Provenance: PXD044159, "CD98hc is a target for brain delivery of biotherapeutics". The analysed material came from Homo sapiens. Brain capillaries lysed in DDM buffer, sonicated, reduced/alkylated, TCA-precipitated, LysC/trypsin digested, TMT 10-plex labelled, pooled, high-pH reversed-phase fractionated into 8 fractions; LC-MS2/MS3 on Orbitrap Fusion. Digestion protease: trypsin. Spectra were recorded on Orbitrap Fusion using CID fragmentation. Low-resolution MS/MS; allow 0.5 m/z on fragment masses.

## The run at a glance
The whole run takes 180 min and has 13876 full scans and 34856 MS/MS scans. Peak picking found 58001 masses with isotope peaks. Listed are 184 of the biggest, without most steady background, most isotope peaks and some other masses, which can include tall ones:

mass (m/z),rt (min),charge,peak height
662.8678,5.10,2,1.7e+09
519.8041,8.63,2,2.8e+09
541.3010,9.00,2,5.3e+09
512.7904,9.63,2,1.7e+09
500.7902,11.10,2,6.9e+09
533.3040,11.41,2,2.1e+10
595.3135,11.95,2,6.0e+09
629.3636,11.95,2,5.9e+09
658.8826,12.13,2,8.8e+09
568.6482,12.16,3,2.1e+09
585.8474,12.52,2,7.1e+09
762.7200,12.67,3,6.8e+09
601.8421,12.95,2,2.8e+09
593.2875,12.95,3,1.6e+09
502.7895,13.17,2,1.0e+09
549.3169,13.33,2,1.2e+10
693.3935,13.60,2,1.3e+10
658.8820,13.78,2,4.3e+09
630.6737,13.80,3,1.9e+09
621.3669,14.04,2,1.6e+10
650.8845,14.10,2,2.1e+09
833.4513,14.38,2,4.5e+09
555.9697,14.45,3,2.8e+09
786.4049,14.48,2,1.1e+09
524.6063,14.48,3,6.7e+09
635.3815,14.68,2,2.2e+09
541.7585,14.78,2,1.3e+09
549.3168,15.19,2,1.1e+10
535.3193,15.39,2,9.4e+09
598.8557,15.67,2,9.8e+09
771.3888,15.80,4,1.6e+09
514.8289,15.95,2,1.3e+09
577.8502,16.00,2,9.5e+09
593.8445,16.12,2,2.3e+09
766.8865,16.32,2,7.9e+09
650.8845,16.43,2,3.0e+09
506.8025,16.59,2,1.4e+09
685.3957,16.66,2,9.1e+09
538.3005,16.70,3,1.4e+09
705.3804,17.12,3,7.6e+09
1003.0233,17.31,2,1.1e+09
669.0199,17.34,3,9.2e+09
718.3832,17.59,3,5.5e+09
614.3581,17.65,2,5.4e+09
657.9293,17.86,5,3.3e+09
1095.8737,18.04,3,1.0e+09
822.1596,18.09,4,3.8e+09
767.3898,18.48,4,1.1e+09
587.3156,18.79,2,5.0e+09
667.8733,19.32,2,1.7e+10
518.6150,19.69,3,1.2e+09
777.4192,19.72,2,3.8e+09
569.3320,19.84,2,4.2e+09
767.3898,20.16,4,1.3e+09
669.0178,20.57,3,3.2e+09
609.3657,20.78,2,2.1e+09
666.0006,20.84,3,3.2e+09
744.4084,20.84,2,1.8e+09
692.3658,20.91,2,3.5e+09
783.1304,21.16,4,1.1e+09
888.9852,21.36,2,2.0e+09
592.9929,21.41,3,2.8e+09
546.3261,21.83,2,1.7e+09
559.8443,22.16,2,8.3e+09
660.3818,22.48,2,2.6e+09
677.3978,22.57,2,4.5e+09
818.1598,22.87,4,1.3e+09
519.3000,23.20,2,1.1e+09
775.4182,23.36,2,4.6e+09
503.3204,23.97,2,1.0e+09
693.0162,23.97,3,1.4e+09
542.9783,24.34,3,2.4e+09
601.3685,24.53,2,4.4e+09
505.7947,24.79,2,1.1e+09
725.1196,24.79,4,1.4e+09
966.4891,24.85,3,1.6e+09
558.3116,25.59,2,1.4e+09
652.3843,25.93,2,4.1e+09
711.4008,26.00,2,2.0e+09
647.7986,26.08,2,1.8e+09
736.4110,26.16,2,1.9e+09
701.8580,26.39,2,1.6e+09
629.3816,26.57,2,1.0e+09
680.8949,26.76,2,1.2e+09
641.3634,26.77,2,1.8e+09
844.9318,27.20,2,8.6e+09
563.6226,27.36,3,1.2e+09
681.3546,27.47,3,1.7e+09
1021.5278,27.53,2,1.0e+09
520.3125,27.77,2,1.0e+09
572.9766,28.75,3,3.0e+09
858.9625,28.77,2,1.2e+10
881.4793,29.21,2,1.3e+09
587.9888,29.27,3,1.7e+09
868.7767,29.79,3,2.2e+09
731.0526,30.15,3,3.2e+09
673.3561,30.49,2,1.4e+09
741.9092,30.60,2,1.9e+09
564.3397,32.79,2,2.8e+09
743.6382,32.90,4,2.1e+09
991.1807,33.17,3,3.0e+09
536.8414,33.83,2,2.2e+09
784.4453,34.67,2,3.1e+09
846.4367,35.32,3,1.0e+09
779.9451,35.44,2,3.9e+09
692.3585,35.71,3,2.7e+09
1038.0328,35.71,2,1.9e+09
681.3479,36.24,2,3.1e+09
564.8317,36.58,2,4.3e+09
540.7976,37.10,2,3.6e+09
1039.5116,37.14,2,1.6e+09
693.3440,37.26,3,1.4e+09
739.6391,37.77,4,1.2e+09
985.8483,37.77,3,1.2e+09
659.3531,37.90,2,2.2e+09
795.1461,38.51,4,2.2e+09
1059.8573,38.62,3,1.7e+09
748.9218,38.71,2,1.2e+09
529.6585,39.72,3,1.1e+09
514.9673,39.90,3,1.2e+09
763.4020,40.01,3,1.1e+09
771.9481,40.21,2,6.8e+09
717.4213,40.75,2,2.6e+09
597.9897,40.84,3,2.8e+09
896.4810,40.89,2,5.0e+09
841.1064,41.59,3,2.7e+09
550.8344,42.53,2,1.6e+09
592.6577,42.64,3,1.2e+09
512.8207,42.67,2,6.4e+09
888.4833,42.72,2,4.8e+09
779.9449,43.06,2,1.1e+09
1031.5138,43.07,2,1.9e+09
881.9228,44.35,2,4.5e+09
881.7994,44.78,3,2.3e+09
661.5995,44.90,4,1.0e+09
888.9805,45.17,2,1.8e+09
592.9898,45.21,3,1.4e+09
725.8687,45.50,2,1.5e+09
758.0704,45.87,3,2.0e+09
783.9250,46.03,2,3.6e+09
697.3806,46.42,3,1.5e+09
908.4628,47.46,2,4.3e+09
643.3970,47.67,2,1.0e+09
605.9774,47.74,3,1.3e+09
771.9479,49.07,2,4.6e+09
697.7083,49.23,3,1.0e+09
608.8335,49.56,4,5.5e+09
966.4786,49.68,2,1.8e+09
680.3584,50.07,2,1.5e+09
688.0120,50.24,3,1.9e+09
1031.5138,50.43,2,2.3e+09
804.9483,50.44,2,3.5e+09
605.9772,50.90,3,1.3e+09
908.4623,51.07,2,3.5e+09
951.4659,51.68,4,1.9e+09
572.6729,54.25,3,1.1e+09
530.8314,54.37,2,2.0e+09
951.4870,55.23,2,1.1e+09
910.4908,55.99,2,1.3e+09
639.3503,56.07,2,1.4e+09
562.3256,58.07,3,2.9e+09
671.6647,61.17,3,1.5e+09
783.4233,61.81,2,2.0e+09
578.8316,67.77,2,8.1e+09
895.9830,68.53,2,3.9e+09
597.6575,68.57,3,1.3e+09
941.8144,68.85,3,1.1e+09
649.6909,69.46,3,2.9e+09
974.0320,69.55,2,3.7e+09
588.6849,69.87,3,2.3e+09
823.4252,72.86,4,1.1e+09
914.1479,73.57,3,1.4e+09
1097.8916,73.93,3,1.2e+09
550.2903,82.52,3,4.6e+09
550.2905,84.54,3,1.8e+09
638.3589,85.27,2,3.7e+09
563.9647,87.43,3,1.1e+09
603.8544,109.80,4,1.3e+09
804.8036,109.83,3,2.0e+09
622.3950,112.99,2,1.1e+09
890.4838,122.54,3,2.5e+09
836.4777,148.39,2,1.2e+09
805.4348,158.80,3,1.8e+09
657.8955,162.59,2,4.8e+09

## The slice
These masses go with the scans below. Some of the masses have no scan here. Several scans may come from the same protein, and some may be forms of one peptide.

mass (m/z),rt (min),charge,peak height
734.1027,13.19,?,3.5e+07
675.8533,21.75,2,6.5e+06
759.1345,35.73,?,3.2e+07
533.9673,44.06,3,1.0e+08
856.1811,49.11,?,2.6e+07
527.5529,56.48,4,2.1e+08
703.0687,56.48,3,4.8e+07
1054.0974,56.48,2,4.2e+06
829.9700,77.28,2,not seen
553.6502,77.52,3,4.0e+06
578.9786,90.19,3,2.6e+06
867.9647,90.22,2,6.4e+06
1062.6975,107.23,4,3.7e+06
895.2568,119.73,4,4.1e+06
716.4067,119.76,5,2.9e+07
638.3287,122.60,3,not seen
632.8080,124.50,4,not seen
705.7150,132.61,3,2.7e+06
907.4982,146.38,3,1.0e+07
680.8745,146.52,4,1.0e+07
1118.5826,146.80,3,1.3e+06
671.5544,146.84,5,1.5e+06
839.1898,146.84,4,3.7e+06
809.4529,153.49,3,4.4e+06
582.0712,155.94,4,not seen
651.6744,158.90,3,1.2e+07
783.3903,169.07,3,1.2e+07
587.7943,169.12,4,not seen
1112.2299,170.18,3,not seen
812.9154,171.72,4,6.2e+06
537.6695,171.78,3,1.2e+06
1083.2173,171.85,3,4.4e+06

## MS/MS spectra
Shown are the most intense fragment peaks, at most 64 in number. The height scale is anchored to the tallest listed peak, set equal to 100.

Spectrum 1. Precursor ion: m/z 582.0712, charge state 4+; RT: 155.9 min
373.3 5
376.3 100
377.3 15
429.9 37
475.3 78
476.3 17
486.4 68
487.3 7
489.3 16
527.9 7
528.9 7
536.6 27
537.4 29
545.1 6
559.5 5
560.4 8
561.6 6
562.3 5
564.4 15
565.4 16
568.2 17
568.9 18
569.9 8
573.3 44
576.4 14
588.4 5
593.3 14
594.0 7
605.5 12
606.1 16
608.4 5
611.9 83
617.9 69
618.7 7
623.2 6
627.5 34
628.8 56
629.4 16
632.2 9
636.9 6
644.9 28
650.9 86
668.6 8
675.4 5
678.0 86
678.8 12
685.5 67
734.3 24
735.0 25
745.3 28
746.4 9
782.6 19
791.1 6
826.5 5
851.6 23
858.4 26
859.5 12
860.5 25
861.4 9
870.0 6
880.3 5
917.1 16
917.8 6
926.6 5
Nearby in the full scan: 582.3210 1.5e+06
Peak assignments: 376.3 -> y1+ +K[+229.1629], 475.3 -> y2+ +V, 588.4 -> y3+ +I, 675.4 -> y4+ +S, 627.5 -> y9++, 678.0 -> y10++ +T, 734.3 -> y11++ +L, 791.1 -> y12++ +I, 632.2 -> b4+, 745.3 -> b5+ +I, 858.4 -> b6+ +I, 527.9 -> b8-H2O++, 860.5 -> b14-H2O++, 917.1 -> b15-H2O++, 489.3 -> a3+, 782.6 -> b12++ or y12-NH3++, 377.3 -> y1+ 13C, 476.3 -> y2+ 13C, 746.4 -> b5+ 13C, 859.5 -> b6+ 13C
First choice: [+229.1629]-EASDIILTDDNFSSIVK[+229.1629] (near certain, 99%)

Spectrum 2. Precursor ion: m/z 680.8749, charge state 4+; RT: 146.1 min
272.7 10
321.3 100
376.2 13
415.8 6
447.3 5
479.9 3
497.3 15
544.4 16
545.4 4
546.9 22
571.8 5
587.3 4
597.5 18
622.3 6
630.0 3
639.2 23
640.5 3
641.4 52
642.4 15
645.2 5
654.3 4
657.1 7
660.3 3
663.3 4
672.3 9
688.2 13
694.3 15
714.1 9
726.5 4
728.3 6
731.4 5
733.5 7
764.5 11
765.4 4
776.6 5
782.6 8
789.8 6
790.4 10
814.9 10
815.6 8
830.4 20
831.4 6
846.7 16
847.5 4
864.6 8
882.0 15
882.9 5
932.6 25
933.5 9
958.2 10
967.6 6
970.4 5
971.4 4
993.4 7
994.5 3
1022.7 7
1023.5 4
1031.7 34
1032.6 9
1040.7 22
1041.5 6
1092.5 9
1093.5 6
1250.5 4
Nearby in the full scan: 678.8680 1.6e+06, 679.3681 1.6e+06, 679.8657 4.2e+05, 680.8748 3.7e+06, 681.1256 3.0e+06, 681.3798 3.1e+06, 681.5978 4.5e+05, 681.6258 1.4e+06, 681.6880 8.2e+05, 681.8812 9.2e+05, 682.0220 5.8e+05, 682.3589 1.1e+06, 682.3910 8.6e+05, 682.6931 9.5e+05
Peak assignments: 376.2 -> y1+ +K[+229.1629], 447.3 -> y2+ +A, 544.4 -> y3+ +P, 272.7 -> y3++, 641.4 -> y4+ +P, 321.3 -> y4++, 479.9 -> y7++ +TSE, 571.8 -> y9++ +IA, 657.1 -> y11++ +GI, 714.1 -> y12++ +N, 764.5 -> y13++ +T, 814.9 -> y14++ +T, 864.6 -> y15++ +V, 660.3 -> b4+, 731.4 -> b5+ +A, 830.4 -> b6+ +V, 993.4 -> b7+ +Y, 497.3 -> b7++, 1092.5 -> b8+ +V, 546.9 -> b8++, 597.5 -> b9++ +T, 733.5 -> b12++ +TNG, 789.8 -> b13++ +I, 846.7 -> b14++ +I, 882.0 -> b15++ +A, 932.6 -> b16++ +T, 1040.7 -> b18++ +SE, 642.4 -> y4+ 13C, 831.4 -> b6+ 13C, 994.5 -> b7+ 13C, 1093.5 -> b8+ 13C
First choice: [+229.1629]-SDIDAVYVTTNGIIATSEPPAK[+229.1629] (near certain, 99%)

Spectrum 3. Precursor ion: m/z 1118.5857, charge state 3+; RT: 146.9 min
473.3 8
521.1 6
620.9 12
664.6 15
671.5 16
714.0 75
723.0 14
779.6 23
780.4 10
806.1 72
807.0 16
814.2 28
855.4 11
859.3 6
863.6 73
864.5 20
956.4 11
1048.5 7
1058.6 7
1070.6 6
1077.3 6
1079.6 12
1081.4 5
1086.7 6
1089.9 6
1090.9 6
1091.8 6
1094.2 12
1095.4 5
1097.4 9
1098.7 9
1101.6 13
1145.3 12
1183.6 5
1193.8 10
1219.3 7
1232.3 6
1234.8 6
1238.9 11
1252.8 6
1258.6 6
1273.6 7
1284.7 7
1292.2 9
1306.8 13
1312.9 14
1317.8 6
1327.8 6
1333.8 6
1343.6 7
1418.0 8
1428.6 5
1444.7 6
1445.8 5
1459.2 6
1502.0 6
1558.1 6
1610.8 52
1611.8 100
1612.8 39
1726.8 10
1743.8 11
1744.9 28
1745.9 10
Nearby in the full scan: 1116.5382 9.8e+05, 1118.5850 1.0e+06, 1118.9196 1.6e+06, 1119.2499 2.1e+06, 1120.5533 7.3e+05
Peak assignments: 473.3 -> y2+ +PK[+229.1629], 671.5 -> y4+ +PT, 714.0 -> y11++, 1610.8 -> y13+ +PS, 806.1 -> y13++, 855.4 -> y14++ +V, 1048.5 -> y18++, 1058.6 -> b8+, 1145.3 -> b9+ +S, 1258.6 -> b10+ +L, 1444.7 -> b12+ +SV, 723.0 -> b12++, 779.6 -> b13++ +L, 1743.8 -> b15+ +SV, 1070.6 -> b19++, 814.2 -> b14-H2O++, 863.6 -> b15-H2O++, 1445.8 -> b12+ 13C
First choice: [+229.1629]-SLSPEDAESLSVLSVPSPDTANQEPTPK[+229.1629] (very likely, 90%)

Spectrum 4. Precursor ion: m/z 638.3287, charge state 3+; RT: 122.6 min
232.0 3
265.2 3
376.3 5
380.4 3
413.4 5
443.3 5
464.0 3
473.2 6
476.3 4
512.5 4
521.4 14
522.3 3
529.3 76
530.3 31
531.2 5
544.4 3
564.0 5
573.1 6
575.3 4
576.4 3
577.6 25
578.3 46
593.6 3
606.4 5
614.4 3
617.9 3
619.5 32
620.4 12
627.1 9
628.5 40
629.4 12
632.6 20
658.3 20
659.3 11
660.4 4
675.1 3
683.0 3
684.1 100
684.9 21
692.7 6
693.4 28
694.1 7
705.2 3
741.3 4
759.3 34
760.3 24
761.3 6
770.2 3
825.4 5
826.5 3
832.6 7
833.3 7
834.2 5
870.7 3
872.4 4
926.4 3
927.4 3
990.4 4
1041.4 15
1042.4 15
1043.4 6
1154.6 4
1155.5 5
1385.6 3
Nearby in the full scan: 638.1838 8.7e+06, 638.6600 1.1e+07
Peak assignments: 232.0 -> y2+ +GR, 529.3 -> y5+ +PSI, 265.2 -> y5++, 658.3 -> y6+ +E, 759.3 -> y7+ +T, 380.4 -> y7++, 872.4 -> y8+ +I, 476.3 -> b2+ +[+229.1629]-M[+15.9949]V, 825.4 -> b4+ +YW, 926.4 -> b5+ +T, 1041.4 -> b6+ +D, 521.4 -> b6++, 1154.6 -> b7+ +I, 577.6 -> b7++, 628.5 -> b8++ +T, 619.5 -> b8-H2O++, 684.1 -> b9-H2O++, 632.6 -> precursor-H2O+++, 530.3 -> y5+ 13C, 659.3 -> y6+ 13C, 826.5 -> b4+ 13C
First choice: [+229.1629]-M[+15.9949]VYWTDITEPSIGR (near certain, 99%)

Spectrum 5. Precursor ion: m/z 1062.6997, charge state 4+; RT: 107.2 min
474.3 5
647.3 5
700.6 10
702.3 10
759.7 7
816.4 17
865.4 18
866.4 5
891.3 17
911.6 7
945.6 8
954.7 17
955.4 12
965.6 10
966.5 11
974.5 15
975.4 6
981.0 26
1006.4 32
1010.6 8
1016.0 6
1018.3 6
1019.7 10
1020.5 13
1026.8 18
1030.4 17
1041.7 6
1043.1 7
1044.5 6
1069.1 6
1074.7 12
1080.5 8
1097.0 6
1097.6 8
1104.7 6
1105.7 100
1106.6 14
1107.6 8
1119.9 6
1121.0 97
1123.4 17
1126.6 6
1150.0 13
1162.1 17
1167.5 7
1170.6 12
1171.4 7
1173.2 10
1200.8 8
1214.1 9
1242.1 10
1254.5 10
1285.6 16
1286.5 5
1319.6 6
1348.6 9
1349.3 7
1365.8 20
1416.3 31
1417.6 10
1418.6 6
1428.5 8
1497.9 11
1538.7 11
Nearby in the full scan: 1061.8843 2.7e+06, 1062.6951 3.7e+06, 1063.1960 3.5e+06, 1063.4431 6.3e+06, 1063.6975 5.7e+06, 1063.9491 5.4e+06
Peak assignments: 647.3 -> y5+, 891.3 -> y7+ +DE, 911.6 -> y16++, 1162.1 -> y21++, 1242.1 -> y22++ +C[+57.0215], 1285.6 -> y23++ +S, 1365.8 -> y24++ +C[+57.0215], 1416.3 -> y25++ +T, 1497.9 -> y26++ +Y, 702.3 -> b4+, 865.4 -> b5+ +Y, 966.5 -> b6+ +T, 1080.5 -> b8+ +GG, 1167.5 -> b9+ +S, 1254.5 -> b10+ +S, 1417.6 -> b11+ +Y, 1170.6 -> b19++, 1214.1 -> b20++ +S, 1006.4 -> b7-NH3+, 1319.6 -> b23-H2O++, 1105.7 -> y20++ or y9+, 866.4 -> b5+ 13C, 1418.6 -> b11+ 13C
First choice: [+229.1629]-AQC[+57.0215]IYTGGSSYTC[+57.0215]SC[+57.0215]LPGFSGDGQAC[+57.0215]QDVDEC[+57.0215]QPSR (very likely, 90%)

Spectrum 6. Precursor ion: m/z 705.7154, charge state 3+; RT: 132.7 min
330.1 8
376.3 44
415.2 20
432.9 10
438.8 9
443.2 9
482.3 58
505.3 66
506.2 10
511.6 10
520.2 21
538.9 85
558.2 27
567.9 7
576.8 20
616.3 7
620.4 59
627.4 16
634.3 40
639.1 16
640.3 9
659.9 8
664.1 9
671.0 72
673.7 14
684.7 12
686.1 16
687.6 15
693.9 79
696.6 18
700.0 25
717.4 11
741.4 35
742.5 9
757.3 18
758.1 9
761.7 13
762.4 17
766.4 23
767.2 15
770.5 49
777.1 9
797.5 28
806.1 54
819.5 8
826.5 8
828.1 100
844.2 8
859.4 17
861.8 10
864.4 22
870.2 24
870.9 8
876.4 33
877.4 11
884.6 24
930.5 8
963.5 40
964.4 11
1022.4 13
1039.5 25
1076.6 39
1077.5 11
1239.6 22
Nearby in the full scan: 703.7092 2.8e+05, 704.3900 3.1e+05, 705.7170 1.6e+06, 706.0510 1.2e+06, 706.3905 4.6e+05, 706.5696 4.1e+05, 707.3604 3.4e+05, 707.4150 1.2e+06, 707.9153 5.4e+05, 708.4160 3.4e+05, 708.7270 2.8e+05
Peak assignments: 376.3 -> y1+ +K[+229.1629], 505.3 -> y2+ +E, 634.3 -> y3+ +E, 762.4 -> y4+ +Q, 876.4 -> y5+ +N, 438.8 -> y5++, 1039.5 -> y6+ +Y, 520.2 -> y6++, 576.8 -> y7++ +L, 717.4 -> b5+, 864.4 -> b6+ +F, 963.5 -> b7+ +V, 482.3 -> b7++, 1076.6 -> b8+ +L, 538.9 -> b8++, 1239.6 -> b9+ +Y, 620.4 -> b9++, 741.4 -> b11++ +NQ, 806.1 -> b12++ +E, 870.9 -> b13++ +E, 616.3 -> y3-H2O+, 859.4 -> y5-NH3+, 567.9 -> y7-H2O++, 506.2 -> y2+ 13C, 877.4 -> y5+ 13C, 964.4 -> b7+ 13C, 1077.5 -> b8+ 13C
First choice: [+229.1629]-SVDSVFVLYNQEEK[+229.1629] (near certain, 99%)

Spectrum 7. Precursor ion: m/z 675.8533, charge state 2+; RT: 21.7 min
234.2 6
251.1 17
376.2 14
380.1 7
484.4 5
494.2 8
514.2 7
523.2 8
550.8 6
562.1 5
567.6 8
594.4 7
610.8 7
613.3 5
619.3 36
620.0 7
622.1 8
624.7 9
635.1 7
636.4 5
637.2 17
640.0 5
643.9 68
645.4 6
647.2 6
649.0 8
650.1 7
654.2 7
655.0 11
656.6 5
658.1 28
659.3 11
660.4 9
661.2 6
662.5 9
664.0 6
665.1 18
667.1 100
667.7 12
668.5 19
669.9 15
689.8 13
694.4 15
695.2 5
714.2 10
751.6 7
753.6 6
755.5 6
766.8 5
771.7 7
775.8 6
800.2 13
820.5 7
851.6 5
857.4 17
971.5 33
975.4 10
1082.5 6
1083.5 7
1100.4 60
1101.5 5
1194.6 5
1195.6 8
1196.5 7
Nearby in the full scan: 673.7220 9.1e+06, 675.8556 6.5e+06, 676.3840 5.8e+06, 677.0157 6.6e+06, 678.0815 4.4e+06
Peak assignments: 376.2 -> y1+ +K[+229.1629], 523.2 -> y2+ +F, 637.2 -> y3+ +N, 857.4 -> y5+ +GY, 971.5 -> y6+ +N, 1100.4 -> y7+ +E, 550.8 -> y7++, 251.1 -> b2+ +IH, 380.1 -> b3+ +E, 494.2 -> b4+ +N, 714.2 -> b6+ +GY, 975.4 -> b8+ +NF, 1082.5 -> y7-H2O+, 1083.5 -> y7-NH3+, 619.3 -> y3-H2O+ or y8++, 800.2 -> y4+ or a7+, 667.1 -> precursor-H2O++, 667.7 -> precursor-NH3++, 1101.5 -> y7+ 13C
First choice: IHENGYNFK[+229.1629] (near certain, 99%)

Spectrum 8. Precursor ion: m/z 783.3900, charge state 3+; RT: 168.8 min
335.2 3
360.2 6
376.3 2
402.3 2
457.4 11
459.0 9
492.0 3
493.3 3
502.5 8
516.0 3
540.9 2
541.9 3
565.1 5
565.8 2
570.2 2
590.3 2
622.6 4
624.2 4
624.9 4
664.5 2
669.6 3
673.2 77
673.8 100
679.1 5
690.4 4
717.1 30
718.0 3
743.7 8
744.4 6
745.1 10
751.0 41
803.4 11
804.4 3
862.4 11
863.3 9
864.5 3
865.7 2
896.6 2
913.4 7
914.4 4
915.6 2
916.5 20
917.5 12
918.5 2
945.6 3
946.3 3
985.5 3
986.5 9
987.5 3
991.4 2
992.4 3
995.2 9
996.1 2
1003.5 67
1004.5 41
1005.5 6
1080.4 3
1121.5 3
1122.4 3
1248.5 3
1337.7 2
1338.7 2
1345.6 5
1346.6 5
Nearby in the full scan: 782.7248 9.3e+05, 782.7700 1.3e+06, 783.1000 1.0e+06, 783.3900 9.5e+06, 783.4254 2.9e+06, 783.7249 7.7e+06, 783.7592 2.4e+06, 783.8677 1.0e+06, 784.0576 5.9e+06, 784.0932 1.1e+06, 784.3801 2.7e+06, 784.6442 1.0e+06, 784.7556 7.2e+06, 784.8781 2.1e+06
Peak assignments: 360.2 -> y3+ +GQR, 913.4 -> y8+, 457.4 -> y8++, 1080.4 -> y9+ +S[+79.9663], 540.9 -> y9++, 1248.5 -> y11+ +PA, 1345.6 -> y12+ +P, 673.8 -> y12++, 717.1 -> y13++ +S, 690.4 -> b4+, 803.4 -> b5+ +I, 916.5 -> b6+ +I, 459.0 -> b6++, 1003.5 -> b7+ +S, 945.6 -> b15++, 995.2 -> b16++ +V, 985.5 -> b7-H2O+, 1337.7 -> b11-H3PO4+, 669.6 -> b11-H3PO4++, 751.0 -> precursor-H3PO4+++, 804.4 -> b5+ 13C, 914.4 -> y8+ 13C, 917.5 -> b6+ 13C, 1004.5 -> b7+ 13C, 1338.7 -> b11-H3PO4+ 13C, 1346.6 -> y12+ 13C
First choice: [+229.1629]-SPFEIISPPAS[+79.9663]PPEMVGQR (near certain, 99%)

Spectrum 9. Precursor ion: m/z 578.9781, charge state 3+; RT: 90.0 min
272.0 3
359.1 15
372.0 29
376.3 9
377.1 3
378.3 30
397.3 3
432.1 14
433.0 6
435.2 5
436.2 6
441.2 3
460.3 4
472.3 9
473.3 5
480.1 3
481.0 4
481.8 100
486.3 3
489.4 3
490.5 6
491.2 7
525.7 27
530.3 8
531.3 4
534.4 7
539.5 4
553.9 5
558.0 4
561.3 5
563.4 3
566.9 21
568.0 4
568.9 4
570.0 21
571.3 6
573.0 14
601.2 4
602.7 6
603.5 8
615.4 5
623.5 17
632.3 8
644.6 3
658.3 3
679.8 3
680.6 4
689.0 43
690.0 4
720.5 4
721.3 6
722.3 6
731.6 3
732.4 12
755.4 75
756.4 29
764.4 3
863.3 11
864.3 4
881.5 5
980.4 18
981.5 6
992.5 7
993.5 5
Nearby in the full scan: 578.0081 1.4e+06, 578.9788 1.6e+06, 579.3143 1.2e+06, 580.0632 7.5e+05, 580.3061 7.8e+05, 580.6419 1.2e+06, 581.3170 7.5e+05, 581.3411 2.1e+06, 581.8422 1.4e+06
Peak assignments: 359.1 -> y3+ +SPR, 472.3 -> y4+ +L, 571.3 -> y5+ +V, 658.3 -> y6+ +S, 755.4 -> y7+ +P, 378.3 -> y7++, 603.5 -> y11++, 530.3 -> b4+, 881.5 -> b7+ +TYS, 441.2 -> b7++, 980.4 -> b8+ +V, 632.3 -> b11++ +PSV, 689.0 -> b12++ +L, 732.4 -> b13++ +S, 481.8 -> b8-H2O++, 623.5 -> b11-H2O++, 573.0 -> precursor-H2O+++, 756.4 -> y7+ 13C, 981.5 -> b8+ 13C
First choice: [+229.1629]-GGADTYSVPSVLSPR (near certain, 99%)

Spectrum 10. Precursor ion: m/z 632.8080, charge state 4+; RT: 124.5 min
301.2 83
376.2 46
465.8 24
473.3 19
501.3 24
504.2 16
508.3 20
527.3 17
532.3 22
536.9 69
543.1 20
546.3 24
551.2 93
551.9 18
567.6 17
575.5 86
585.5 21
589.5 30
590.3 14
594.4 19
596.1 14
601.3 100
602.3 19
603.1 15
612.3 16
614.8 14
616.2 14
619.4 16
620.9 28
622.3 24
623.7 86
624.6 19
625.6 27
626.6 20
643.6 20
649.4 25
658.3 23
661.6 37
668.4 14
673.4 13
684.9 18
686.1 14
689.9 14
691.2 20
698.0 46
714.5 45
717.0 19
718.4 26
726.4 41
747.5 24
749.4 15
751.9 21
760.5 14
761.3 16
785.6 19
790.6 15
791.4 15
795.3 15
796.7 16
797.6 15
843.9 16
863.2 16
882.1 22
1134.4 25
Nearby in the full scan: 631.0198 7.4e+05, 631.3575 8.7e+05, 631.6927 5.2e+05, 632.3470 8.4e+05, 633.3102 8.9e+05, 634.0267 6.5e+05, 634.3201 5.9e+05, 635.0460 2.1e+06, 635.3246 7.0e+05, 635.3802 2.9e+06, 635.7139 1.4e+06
Peak assignments: 376.2 -> y1+ +K[+229.1629], 504.2 -> y2+ +Q, 601.3 -> y3+ +P, 301.2 -> y3++, 551.2 -> y7++, 649.4 -> y9++ +PV, 698.0 -> y10++ +P, 726.4 -> y11++ +G, 790.6 -> y12++ +Q, 546.3 -> b4+, 761.3 -> b6+ +SQ, 1134.4 -> b10+, 567.6 -> b10++, 714.5 -> b13++ +PPV, 616.2 -> b11++ or b5-NH3+, 602.3 -> y3+ 13C
First choice: [+42.0106]-MDEQSQGMQGPPVPQFQPQK[+229.1629] (near certain, 99%)

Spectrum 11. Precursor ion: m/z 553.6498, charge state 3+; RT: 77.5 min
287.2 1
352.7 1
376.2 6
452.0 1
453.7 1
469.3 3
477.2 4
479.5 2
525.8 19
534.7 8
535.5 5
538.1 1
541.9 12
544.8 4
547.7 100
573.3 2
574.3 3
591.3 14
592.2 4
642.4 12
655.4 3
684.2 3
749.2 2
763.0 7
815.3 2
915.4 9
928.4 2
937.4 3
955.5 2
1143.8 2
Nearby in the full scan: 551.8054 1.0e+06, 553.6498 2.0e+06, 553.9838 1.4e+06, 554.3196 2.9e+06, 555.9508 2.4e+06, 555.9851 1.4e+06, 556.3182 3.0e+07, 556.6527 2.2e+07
Peak assignments: 376.2 -> y1+ +K[+229.1629], 477.2 -> y2+ +T, 591.3 -> y3+ +N, 684.2 -> b4+, 955.5 -> b7+ +PSS, 534.7 -> b8++ +I, 642.4 -> b10++ +NT, 573.3 -> y3-H2O+, 574.3 -> y3-NH3+, 937.4 -> b7-H2O+, 469.3 -> b7-H2O++, 525.8 -> b8-H2O++, 547.7 -> precursor-H2O+++, 592.2 -> y3+ 13C
First choice: [+229.1629]-EIPDPSSINTK[+229.1629] (near certain, 99%)

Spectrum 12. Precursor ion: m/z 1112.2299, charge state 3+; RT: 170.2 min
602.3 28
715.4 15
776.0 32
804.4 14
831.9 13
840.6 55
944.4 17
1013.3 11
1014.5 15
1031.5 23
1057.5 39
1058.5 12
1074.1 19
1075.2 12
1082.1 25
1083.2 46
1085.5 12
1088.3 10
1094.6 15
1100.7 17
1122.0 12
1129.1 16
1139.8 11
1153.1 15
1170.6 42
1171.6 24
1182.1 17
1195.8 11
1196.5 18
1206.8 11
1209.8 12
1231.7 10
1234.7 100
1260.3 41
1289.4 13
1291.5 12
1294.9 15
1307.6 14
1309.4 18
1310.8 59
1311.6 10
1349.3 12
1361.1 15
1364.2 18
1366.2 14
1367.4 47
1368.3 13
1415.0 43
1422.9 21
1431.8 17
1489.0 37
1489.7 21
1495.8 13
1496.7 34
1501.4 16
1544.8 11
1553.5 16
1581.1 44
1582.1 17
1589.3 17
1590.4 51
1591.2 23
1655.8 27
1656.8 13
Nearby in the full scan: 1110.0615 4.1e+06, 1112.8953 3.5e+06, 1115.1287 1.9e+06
Peak assignments: 804.4 -> y8+, 1031.5 -> y10+ +NL, 1307.6 -> y12+ +FE, 776.0 -> y14++ +SR, 840.6 -> y15++ +E, 1083.2 -> y19++, 1139.8 -> y20++ +L, 1231.7 -> y22++ +AL, 1260.3 -> y23++ +G, 1310.8 -> y24++ +T, 1367.4 -> y25++ +I, 1431.8 -> y26++ +E, 1489.0 -> y27++ +N, 602.3 -> b3+ +[+229.1629]-ENE, 715.4 -> b4+ +I, 944.4 -> b7+ +TGA, 1057.5 -> b8+ +L, 1170.6 -> b9+ +L, 1655.8 -> b13+, 1088.3 -> b17++, 1209.8 -> b19++ +EN, 1294.9 -> b21++ +LG, 1581.1 -> b27++, 1074.1 -> y19-H2O++, 1014.5 -> b16++ or y10-NH3+, 1058.5 -> b8+ 13C, 1171.6 -> b9+ 13C, 1656.8 -> b13+ 13C
First choice: [+229.1629]-ENEITGALLPC[+57.0215]LDESRFENLGVSSLGER (near certain, 99%)

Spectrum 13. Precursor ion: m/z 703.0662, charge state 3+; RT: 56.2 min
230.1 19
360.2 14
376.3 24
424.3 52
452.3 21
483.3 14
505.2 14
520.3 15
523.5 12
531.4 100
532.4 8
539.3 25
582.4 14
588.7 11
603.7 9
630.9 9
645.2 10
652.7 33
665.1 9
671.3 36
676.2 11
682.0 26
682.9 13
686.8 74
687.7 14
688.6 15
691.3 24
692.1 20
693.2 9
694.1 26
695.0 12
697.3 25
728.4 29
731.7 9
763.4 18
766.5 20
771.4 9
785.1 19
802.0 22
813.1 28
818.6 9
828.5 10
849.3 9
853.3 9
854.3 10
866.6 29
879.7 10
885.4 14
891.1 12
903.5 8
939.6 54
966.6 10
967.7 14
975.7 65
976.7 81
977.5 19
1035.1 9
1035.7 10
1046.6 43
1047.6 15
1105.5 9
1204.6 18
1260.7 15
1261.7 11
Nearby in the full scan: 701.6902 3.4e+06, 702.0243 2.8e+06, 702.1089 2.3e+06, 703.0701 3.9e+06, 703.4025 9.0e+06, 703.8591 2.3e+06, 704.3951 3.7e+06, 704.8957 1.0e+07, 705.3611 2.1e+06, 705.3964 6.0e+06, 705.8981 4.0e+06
Peak assignments: 376.3 -> y1+ +K[+229.1629], 505.2 -> y2+ +E, 691.3 -> y4+ +GE, 424.3 -> y5++ +R, 531.4 -> y7++ +VD, 645.2 -> y9++ +ID, 763.4 -> y11++ +HV, 813.1 -> y12++ +V, 891.1 -> y14++ +GV, 483.3 -> b3+ +[+229.1629]-PGV, 582.4 -> b4+ +V, 360.2 -> b5++ +H, 818.6 -> b6+ +V, 1046.6 -> b8+ +ID, 1260.7 -> b10+ +VD, 630.9 -> b10++, 802.0 -> b13++ +RGE, 866.6 -> b14++ +E, 697.3 -> precursor-H2O+++, 1047.6 -> b8+ 13C, 1261.7 -> b10+ 13C
First choice: [+229.1629]-PGVVHVIDVDRGEEK[+229.1629] (near certain, 99%)

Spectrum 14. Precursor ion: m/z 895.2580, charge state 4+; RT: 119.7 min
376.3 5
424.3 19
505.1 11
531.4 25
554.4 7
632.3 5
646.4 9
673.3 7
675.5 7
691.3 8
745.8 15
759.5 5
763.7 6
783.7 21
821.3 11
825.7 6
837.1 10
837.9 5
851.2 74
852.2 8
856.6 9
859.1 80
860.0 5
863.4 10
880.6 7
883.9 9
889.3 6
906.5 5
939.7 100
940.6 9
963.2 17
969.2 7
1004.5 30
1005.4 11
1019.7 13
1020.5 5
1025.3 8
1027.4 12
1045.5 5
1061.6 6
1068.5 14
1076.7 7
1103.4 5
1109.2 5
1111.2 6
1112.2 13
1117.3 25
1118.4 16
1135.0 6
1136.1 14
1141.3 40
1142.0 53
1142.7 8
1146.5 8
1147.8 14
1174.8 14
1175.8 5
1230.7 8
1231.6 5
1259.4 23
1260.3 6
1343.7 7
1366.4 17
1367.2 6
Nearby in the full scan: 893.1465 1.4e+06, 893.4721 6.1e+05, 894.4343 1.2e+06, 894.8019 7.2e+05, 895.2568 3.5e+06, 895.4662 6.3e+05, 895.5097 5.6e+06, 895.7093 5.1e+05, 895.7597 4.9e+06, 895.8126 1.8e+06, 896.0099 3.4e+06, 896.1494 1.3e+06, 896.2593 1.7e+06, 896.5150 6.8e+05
Against scan 13, the neutral mass is about 1470.83 Da heavier. The peaks in common include scan 13's y1+, y2+, y4+, y5++ and y7++. Shifted by that mass, divided by the ion's charge: scan 13's b10++ to 1366.4 (b21++ here).
Peak assignments: 376.3 -> y1+ +K[+229.1629], 505.1 -> y2+ +E, 691.3 -> y4+ +GE, 424.3 -> y5++ +R, 1061.6 -> y7+ +VD, 531.4 -> y7++, 939.7 -> y15++, 745.8 -> y16+++ +K[+229.1629], 1174.8 -> y17++ +L, 821.3 -> y18+++ +I, 859.1 -> y19+++ +L, 889.3 -> b6+, 1004.5 -> b7+ +D, 1117.3 -> b8+ +L, 1230.7 -> b9+ +I, 1343.7 -> b10+ +L, 851.2 -> b11++ +K[+229.1629], 1027.4 -> b15++, 1259.4 -> b19++, 1366.4 -> b21++ +VD, 1025.3 -> b24+++ +RGE, 1136.1 -> b17-H2O++, 963.2 -> b22+++ or y22-H2O+++, 1005.4 -> b7+ 13C, 1118.4 -> b8+ 13C, 1231.6 -> b9+ 13C
First choice: [+229.1629]-SQVETDDLILK[+229.1629]PGVVHVIDVDRGEEK[+229.1629] (near certain, 99%)

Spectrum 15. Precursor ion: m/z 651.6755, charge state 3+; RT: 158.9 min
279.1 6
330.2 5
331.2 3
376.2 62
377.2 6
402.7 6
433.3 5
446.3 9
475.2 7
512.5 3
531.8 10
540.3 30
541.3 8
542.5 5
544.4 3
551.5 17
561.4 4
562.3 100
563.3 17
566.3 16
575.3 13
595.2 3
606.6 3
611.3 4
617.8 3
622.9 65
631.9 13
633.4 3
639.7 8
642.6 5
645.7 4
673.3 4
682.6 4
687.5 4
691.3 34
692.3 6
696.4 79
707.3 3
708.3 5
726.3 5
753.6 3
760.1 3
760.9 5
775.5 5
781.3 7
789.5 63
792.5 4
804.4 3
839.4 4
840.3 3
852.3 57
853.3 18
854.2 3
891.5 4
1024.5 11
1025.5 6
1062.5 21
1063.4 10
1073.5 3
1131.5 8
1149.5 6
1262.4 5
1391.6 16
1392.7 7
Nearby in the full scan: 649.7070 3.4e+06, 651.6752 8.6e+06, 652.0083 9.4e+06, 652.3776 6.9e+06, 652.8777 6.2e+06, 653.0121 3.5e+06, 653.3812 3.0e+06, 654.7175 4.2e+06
Peak assignments: 376.2 -> y1+ +K[+229.1629], 891.5 -> y4+ +SK[+229.1629]A, 446.3 -> y4++, 1391.6 -> y9+, 696.4 -> y9++, 753.6 -> y10++ +N, 839.4 -> y12++ +DG, 562.3 -> b5+, 1062.5 -> b10+, 531.8 -> b10++, 1149.5 -> b11+ +S, 575.3 -> b11++, 789.5 -> b13++ +K[+229.1629]A, 1131.5 -> b11-H2O+, 566.3 -> b11-H2O++, 377.2 -> y1+ 13C, 563.3 -> b5+ 13C, 1063.4 -> b10+ 13C, 1392.7 -> y9+ 13C
First choice: M[+15.9949]QDGNVDASQSK[+229.1629]AK[+229.1629] (long shot, 35%)

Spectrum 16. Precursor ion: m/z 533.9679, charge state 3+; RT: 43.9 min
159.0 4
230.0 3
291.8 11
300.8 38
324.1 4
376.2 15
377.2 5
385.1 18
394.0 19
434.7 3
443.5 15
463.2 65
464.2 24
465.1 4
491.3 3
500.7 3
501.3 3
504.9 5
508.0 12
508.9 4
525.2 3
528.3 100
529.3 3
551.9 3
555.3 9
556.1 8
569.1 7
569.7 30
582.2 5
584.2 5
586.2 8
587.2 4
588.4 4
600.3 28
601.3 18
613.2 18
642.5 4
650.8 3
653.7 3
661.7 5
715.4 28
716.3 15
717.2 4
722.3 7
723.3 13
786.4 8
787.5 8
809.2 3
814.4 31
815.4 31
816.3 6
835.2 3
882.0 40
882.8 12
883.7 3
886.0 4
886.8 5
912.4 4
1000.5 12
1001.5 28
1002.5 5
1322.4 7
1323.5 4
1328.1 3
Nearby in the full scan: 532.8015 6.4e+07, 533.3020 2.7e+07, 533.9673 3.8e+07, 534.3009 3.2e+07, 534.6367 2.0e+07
Peak assignments: 376.2 -> y1+ +K[+229.1629], 463.2 -> y2+ +S, 600.3 -> y3+ +H, 300.8 -> y3++, 786.4 -> y4+ +W, 394.0 -> y4++, 443.5 -> y5++ +V, 508.0 -> y6++ +E, 650.8 -> y9++ +VGE, 586.2 -> b4+, 715.4 -> b5+ +E, 814.4 -> b6+ +V, 1000.5 -> b7+ +W, 500.7 -> b7++, 569.7 -> b8++ +H, 613.2 -> b9++ +S, 582.2 -> y3-H2O+, 528.3 -> precursor-H2O+++, 159.0 -> Imm-W, 377.2 -> y1+ 13C, 464.2 -> y2+ 13C, 587.2 -> b4+ 13C, 716.3 -> b5+ 13C
First choice: [+229.1629]-AVGEEVWHSK[+229.1629] (near certain, 99%)

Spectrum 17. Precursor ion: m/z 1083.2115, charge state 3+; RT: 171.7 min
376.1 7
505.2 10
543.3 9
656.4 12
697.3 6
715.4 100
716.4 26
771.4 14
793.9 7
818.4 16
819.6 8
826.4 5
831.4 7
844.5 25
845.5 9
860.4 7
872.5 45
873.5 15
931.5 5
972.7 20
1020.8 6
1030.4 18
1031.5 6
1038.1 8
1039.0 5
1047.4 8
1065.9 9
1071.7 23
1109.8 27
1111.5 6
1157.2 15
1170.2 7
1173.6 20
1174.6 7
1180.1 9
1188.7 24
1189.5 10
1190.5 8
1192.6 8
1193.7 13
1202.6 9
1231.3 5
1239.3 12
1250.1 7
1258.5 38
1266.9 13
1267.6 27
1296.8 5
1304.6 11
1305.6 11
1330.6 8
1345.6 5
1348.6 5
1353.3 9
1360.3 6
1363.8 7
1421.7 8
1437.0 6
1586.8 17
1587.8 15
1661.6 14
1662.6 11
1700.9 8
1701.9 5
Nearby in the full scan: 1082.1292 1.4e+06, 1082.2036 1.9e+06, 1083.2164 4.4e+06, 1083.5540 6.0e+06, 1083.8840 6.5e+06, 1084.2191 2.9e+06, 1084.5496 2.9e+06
Peak assignments: 376.1 -> y1+ +K[+229.1629], 505.2 -> y2+ +E, 715.4 -> y4+ +PI, 844.5 -> y5+ +E, 1030.4 -> y6+ +W, 1304.6 -> y8+ +NC[+57.0215], 1661.6 -> y11+ +NNE, 831.4 -> y11++, 1038.1 -> y15++, 1111.5 -> y16++ +F, 1188.7 -> y18++ +PG, 1239.3 -> y19++ +T, 1296.8 -> y20++ +D, 1353.3 -> y21++ +I, 543.3 -> b3+ +[+229.1629]-LTV, 656.4 -> b4+ +I, 771.4 -> b5+ +D, 872.5 -> b6+ +T, 1173.6 -> b9+ +PGF, 1345.6 -> b11+ +GD, 1586.8 -> b13+ +QI, 793.9 -> b13++, 1700.9 -> b14+ +N, 972.7 -> b16++ +NE, 1109.8 -> b18++ +NC[+57.0215], 1202.6 -> b19++ +W, 1266.9 -> b20++ +E, 697.3 -> y4-H2O+, 826.4 -> y5-H2O+, 1193.7 -> b19-H2O++, 1258.5 -> b20-H2O++, 716.4 -> y4+ 13C, 845.5 -> y5+ 13C, 873.5 -> b6+ 13C, 1031.5 -> y6+ 13C, 1174.6 -> b9+ 13C, 1305.6 -> y8+ 13C, 1587.8 -> b13+ 13C, 1662.6 -> y11+ 13C, 1701.9 -> b14+ 13C
First choice: [+229.1629]-LTVIDTPGFGDQINNENC[+57.0215]WEPIEK[+229.1629] (near certain, 99%)

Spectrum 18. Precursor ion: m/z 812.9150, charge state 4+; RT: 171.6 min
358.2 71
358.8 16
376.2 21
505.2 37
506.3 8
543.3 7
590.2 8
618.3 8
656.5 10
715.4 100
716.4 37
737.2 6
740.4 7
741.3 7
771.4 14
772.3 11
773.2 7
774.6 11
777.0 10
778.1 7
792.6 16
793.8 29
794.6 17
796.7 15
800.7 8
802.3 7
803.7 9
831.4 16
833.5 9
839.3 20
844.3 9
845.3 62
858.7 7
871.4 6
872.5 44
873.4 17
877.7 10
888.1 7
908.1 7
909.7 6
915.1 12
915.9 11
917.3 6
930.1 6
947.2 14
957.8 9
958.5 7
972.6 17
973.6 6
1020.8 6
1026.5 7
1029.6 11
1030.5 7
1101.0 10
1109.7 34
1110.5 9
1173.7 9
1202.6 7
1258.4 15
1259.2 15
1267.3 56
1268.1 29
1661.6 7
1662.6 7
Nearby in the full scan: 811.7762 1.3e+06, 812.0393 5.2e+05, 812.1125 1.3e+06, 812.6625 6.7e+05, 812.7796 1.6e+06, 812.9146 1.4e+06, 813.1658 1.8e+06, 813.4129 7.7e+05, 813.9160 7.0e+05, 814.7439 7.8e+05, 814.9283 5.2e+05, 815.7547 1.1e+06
Peak assignments: 376.2 -> y1+ +K[+229.1629], 505.2 -> y2+ +E, 618.3 -> y3+ +I, 715.4 -> y4+ +P, 844.3 -> y5+ +E, 774.6 -> y10++, 1661.6 -> y11+ +N, 831.4 -> y11++, 888.1 -> y12++ +I, 543.3 -> b3+ +[+229.1629]-LTV, 656.5 -> b4+ +I, 771.4 -> b5+ +D, 872.5 -> b6+ +T, 1026.5 -> b8+ +PG, 1173.7 -> b9+ +F, 737.2 -> b12++ +GDQ, 793.8 -> b13++ +I, 908.1 -> b15++ +NN, 972.6 -> b16++ +E, 1109.7 -> b18++ +NC[+57.0215], 1267.3 -> b20++ +WE, 358.2 -> y1-H2O+ or y4++, 1101.0 -> b18-H2O++ or b18-NH3++, 506.3 -> y2+ 13C, 716.4 -> y4+ 13C, 873.4 -> b6+ 13C, 1662.6 -> y11+ 13C
First choice: [+229.1629]-LTVIDTPGFGDQINNENC[+57.0215]WEPIEK[+229.1629] with an M+1 precursor (very likely, 90%)

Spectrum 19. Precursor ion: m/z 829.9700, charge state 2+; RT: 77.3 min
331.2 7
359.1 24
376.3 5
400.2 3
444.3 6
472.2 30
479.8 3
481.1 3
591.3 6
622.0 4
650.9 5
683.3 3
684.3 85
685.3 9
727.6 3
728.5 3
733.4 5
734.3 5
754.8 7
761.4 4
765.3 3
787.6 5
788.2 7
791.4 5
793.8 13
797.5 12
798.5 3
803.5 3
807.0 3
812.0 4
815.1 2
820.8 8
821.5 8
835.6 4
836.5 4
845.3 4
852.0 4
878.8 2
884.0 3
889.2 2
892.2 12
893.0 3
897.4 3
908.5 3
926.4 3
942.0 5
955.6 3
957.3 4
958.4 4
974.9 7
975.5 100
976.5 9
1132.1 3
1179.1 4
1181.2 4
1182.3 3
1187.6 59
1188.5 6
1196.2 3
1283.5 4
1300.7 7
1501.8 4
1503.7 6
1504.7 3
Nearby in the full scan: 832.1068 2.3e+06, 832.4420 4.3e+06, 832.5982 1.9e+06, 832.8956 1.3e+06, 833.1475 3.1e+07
Same neutral mass as scan 11, at another charge and at about the same time. The peaks in common include that scan's b4+, y1+ and y3+.
Peak assignments: 376.3 -> y1+ +K[+229.1629], 591.3 -> y3+ +NT, 791.4 -> y5+ +SI, 975.5 -> y7+ +PS, 1187.6 -> y9+ +PD, 1300.7 -> y10+ +I, 650.9 -> y10++, 359.1 -> b1+ +[+229.1629]-E, 472.2 -> b2+ +I, 684.3 -> b4+ +PD, 1283.5 -> b10+, 331.2 -> a1+, 444.3 -> a2+, 685.3 -> b4+ 13C, 976.5 -> y7+ 13C, 1188.5 -> y9+ 13C
First choice: [+229.1629]-EIPDPSSINTK[+229.1629] (near certain, 99%)

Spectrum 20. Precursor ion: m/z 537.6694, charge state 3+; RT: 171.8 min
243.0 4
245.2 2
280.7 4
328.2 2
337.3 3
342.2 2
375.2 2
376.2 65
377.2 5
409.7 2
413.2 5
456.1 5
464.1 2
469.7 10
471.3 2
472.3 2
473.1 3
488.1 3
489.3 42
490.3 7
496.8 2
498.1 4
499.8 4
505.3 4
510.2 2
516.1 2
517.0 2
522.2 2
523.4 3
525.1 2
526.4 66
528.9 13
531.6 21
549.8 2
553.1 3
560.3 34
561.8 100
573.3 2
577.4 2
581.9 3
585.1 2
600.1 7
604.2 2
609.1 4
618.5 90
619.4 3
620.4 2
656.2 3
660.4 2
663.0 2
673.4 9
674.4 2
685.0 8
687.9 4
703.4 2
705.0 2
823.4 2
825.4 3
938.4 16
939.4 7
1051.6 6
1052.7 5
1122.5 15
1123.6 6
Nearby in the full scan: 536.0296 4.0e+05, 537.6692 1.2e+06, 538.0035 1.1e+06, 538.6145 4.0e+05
Peak assignments: 376.2 -> y1+ +K[+229.1629], 489.3 -> y2+ +I, 560.3 -> y3+ +A, 280.7 -> y3++, 673.4 -> y4+ +I, 337.3 -> y4++, 600.1 -> y9++, 685.0 -> y11++ +VA, 243.0 -> b2+ +LE, 342.2 -> b3+ +V, 413.2 -> b4+ +A, 825.4 -> b8+, 938.4 -> b9+ +I, 469.7 -> b9++, 1051.6 -> b10+ +I, 526.4 -> b10++, 1122.5 -> b11+ +A, 561.8 -> b11++, 618.5 -> b12++ +I, 472.3 -> y2-NH3+, 531.6 -> precursor-H2O+++, 377.2 -> y1+ 13C, 490.3 -> y2+ 13C, 674.4 -> y4+ 13C, 939.4 -> b9+ 13C, 1052.7 -> b10+ 13C, 1123.6 -> b11+ 13C
First choice: LEVAPISDIIAIK[+229.1629] (near certain, 99%)

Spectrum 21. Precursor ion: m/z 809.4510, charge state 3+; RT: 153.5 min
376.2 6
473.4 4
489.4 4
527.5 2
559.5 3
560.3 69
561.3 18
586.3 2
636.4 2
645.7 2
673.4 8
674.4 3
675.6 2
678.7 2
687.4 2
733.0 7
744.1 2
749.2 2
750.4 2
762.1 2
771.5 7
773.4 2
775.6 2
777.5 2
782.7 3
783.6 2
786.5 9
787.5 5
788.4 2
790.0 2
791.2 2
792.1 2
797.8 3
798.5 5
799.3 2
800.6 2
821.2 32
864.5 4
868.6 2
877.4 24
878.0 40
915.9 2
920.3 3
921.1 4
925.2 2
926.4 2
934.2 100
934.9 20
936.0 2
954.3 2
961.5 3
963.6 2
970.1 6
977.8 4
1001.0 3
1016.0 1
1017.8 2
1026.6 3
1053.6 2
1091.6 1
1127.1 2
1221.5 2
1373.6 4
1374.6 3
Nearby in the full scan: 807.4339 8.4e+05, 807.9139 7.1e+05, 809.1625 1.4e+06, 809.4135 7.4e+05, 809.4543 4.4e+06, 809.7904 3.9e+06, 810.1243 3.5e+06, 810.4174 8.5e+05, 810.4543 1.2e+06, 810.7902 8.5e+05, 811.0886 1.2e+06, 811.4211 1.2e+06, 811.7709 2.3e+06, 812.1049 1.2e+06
Peak assignments: 376.2 -> y1+ +K[+229.1629], 473.4 -> y2+ +P, 560.3 -> y3+ +S, 673.4 -> y4+ +I, 782.7 -> y13++, 733.0 -> b10++, 797.8 -> b11++ +E, 877.4 -> b12++ +C[+57.0215], 934.2 -> b13++ +I, 977.8 -> b14++ +S, 561.3 -> y3+ 13C, 674.4 -> y4+ 13C
First choice: [+229.1629]-FEK[+229.1629]AMAVGATEC[+57.0215]ISPK[+229.1629] (very likely, 95%)

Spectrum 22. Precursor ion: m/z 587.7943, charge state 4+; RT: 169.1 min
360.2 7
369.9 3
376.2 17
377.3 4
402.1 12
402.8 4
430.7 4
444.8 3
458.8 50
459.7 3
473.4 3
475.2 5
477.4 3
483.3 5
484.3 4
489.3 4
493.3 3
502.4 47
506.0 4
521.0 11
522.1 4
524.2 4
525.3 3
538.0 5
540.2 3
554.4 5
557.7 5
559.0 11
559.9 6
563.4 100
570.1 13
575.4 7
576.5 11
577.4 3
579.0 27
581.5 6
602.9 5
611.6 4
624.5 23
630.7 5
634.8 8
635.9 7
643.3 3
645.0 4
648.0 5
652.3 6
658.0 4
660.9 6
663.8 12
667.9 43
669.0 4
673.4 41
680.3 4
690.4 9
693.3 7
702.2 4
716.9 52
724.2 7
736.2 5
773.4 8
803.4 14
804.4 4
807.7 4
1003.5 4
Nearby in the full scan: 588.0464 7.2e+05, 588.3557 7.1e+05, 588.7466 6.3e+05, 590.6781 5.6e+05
The same neutral mass as scan 8, at another charge and at about the same time. Shared peaks include scan 8's b4+, b5+, b7+, y12++ and y13++.
Peak assignments: 576.5 -> y10++, 673.4 -> y12++ +PP, 716.9 -> y13++ +S, 773.4 -> y14++ +I, 690.4 -> b4+, 803.4 -> b5+ +I, 402.1 -> b5++, 1003.5 -> b7+ +IS, 502.4 -> b7++, 634.8 -> b10++ +PPA, 667.9 -> y13-H3PO4++, 624.5 -> y12-H3PO4++ or y11++, 563.4 -> precursor-H3PO4++++, 804.4 -> b5+ 13C
First choice: [+229.1629]-SPFEIISPPAS[+79.9663]PPEMVGQR (toss-up, 55%)

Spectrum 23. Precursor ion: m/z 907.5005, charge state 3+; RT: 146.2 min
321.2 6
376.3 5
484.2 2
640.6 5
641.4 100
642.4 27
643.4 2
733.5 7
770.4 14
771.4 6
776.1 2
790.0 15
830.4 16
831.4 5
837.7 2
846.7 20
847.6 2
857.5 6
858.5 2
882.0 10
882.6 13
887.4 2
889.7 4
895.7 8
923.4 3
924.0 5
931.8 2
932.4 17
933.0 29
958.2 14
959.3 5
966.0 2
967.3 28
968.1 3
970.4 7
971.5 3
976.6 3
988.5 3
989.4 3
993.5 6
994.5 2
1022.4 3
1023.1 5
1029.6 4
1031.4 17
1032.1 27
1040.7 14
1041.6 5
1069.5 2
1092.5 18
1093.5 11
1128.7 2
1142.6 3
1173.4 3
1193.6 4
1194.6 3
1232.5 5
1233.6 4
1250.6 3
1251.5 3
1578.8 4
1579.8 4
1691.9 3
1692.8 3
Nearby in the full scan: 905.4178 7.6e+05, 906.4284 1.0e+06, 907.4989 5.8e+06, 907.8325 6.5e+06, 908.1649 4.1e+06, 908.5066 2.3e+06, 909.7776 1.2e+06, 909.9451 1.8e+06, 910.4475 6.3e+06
Same neutral mass as scan 2, in a different charge state and at about the same time. Recurring here: that scan's b13++, b14++, b15++, b16++, b18++, y1+, y4+ and y4++.
Peak assignments: 376.3 -> y1+ +K[+229.1629], 641.4 -> y4+ +PPA, 321.2 -> y4++, 770.4 -> y5+ +E, 857.5 -> y6+ +S, 1029.6 -> y8+ +AT, 1142.6 -> y9+ +I, 830.4 -> b6+, 993.5 -> b7+ +Y, 1092.5 -> b8+ +V, 1193.6 -> b9+ +T, 733.5 -> b12++ +TNG, 1578.8 -> b13+ +I, 790.0 -> b13++, 1691.9 -> b14+ +I, 846.7 -> b14++, 882.0 -> b15++ +A, 932.4 -> b16++ +T, 1040.7 -> b18++ +SE, 967.3 -> b17-H2O++, 1128.7 -> b20-H2O++, 1031.4 -> y18++ or b18-H2O++, 642.4 -> y4+ 13C, 771.4 -> y5+ 13C, 831.4 -> b6+ 13C, 858.5 -> y6+ 13C, 994.5 -> b7+ 13C, 1093.5 -> b8+ 13C, 1194.6 -> b9+ 13C, 1579.8 -> b13+ 13C, 1692.8 -> b14+ 13C
First choice: [+229.1629]-SDIDAVYVTTNGIIATSEPPAK[+229.1629] (near certain, 99%)

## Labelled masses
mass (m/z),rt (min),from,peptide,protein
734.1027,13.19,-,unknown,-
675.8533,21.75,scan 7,IHENGYNFK[+229.1629],NEK7 (or a close relative)
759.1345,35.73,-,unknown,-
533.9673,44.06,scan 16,[+229.1629]-AVGEEVWHSK[+229.1629],NCAM1
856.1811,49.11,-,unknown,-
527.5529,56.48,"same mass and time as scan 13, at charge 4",[+229.1629]-PGVVHVIDVDRGEEK[+229.1629],AQP4
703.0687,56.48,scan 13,[+229.1629]-PGVVHVIDVDRGEEK[+229.1629],AQP4
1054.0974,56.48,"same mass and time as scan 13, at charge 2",[+229.1629]-PGVVHVIDVDRGEEK[+229.1629],AQP4
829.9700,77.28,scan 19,[+229.1629]-EIPDPSSINTK[+229.1629],ATP2B2
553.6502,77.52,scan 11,[+229.1629]-EIPDPSSINTK[+229.1629],ATP2B2
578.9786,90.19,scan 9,[+229.1629]-GGADTYSVPSVLSPR,NID1
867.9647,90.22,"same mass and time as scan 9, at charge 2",[+229.1629]-GGADTYSVPSVLSPR,NID1
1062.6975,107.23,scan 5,[+229.1629]-AQC[+57.0215]IYTGGSSYTC[+57.0215]SC[+57.0215]LPGFSGDGQAC[+57.0215]QDVDEC[+57.0215]QPSR,NID1
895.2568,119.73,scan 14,[+229.1629]-SQVETDDLILK[+229.1629]PGVVHVIDVDRGEEK[+229.1629],AQP4
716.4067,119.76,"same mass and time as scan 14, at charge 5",[+229.1629]-SQVETDDLILK[+229.1629]PGVVHVIDVDRGEEK[+229.1629],AQP4
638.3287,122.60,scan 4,[+229.1629]-M[+15.9949]VYWTDITEPSIGR,NID1
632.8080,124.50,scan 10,[+42.0106]-MDEQSQGMQGPPVPQFQPQK[+229.1629],NEK7
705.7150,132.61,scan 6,[+229.1629]-SVDSVFVLYNQEEK[+229.1629],NID1
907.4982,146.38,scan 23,[+229.1629]-SDIDAVYVTTNGIIATSEPPAK[+229.1629],NID1
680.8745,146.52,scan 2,[+229.1629]-SDIDAVYVTTNGIIATSEPPAK[+229.1629],NID1
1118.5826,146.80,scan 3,[+229.1629]-SLSPEDAESLSVLSVPSPDTANQEPTPK[+229.1629],MAP1A
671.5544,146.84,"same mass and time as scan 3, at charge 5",[+229.1629]-SLSPEDAESLSVLSVPSPDTANQEPTPK[+229.1629],MAP1A
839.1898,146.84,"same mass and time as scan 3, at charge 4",[+229.1629]-SLSPEDAESLSVLSVPSPDTANQEPTPK[+229.1629],MAP1A
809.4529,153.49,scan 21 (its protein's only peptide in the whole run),[+229.1629]-FEK[+229.1629]AMAVGATEC[+57.0215]ISPK[+229.1629],ADH7 (rests on one peptide)
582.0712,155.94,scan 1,[+229.1629]-EASDIILTDDNFSSIVK[+229.1629],ATP2B2
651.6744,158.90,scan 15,M[+15.9949]QDGNVDASQSK[+229.1629]AK[+229.1629] (only a guess),"ATP2B2, if the peptide is right"
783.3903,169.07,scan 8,[+229.1629]-SPFEIISPPAS[+79.9663]PPEMVGQR,MAP1A
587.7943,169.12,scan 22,[+229.1629]-SPFEIISPPAS[+79.9663]PPEMVGQR (uncertain),"MAP1A, if the peptide is right"
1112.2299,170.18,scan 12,[+229.1629]-ENEITGALLPC[+57.0215]LDESRFENLGVSSLGER,SAMHD1
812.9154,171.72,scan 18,[+229.1629]-LTVIDTPGFGDQINNENC[+57.0215]WEPIEK[+229.1629] with an M+1 precursor,SEPTIN3
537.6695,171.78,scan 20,LEVAPISDIIAIK[+229.1629],ETFA
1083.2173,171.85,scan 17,[+229.1629]-LTVIDTPGFGDQINNENC[+57.0215]WEPIEK[+229.1629],SEPTIN3

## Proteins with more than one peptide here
- Scans 1, 11 and 19: 2 peptides of Plasma membrane calcium-transporting ATPase 2 (ATP2B2, Q01814). These scans cover residues 523-533 and 847-863 of its 1243 residues. Scan 15 may belong here too.
- Scans 2, 4, 5, 6, 9 and 23: 5 peptides of Nidogen-1 (NID1, P14543). These scans cover residues 69-90, 321-335, 634-647, 775-810 and 991-1004 of its 1247 residues.
- Scans 3 and 8: 2 peptides of Microtubule-associated protein 1A (MAP1A, P78559). These scans cover residues 1144-1171 and 1791-1809 of its 2803 residues. Scan 22 may belong here too.
- Scans 7 and 10: 2 peptides of Serine/threonine-protein kinase Nek7 (NEK7, Q8TDX7). These scans cover residues 1-20 and 208-216 of its 302 residues. 1 of the peptides could also come from a close relative.
- Scans 13 and 14: 2 peptides of Aquaporin-4 (AQP4, P55087). These scans cover residues 285-310 of its 323 residues.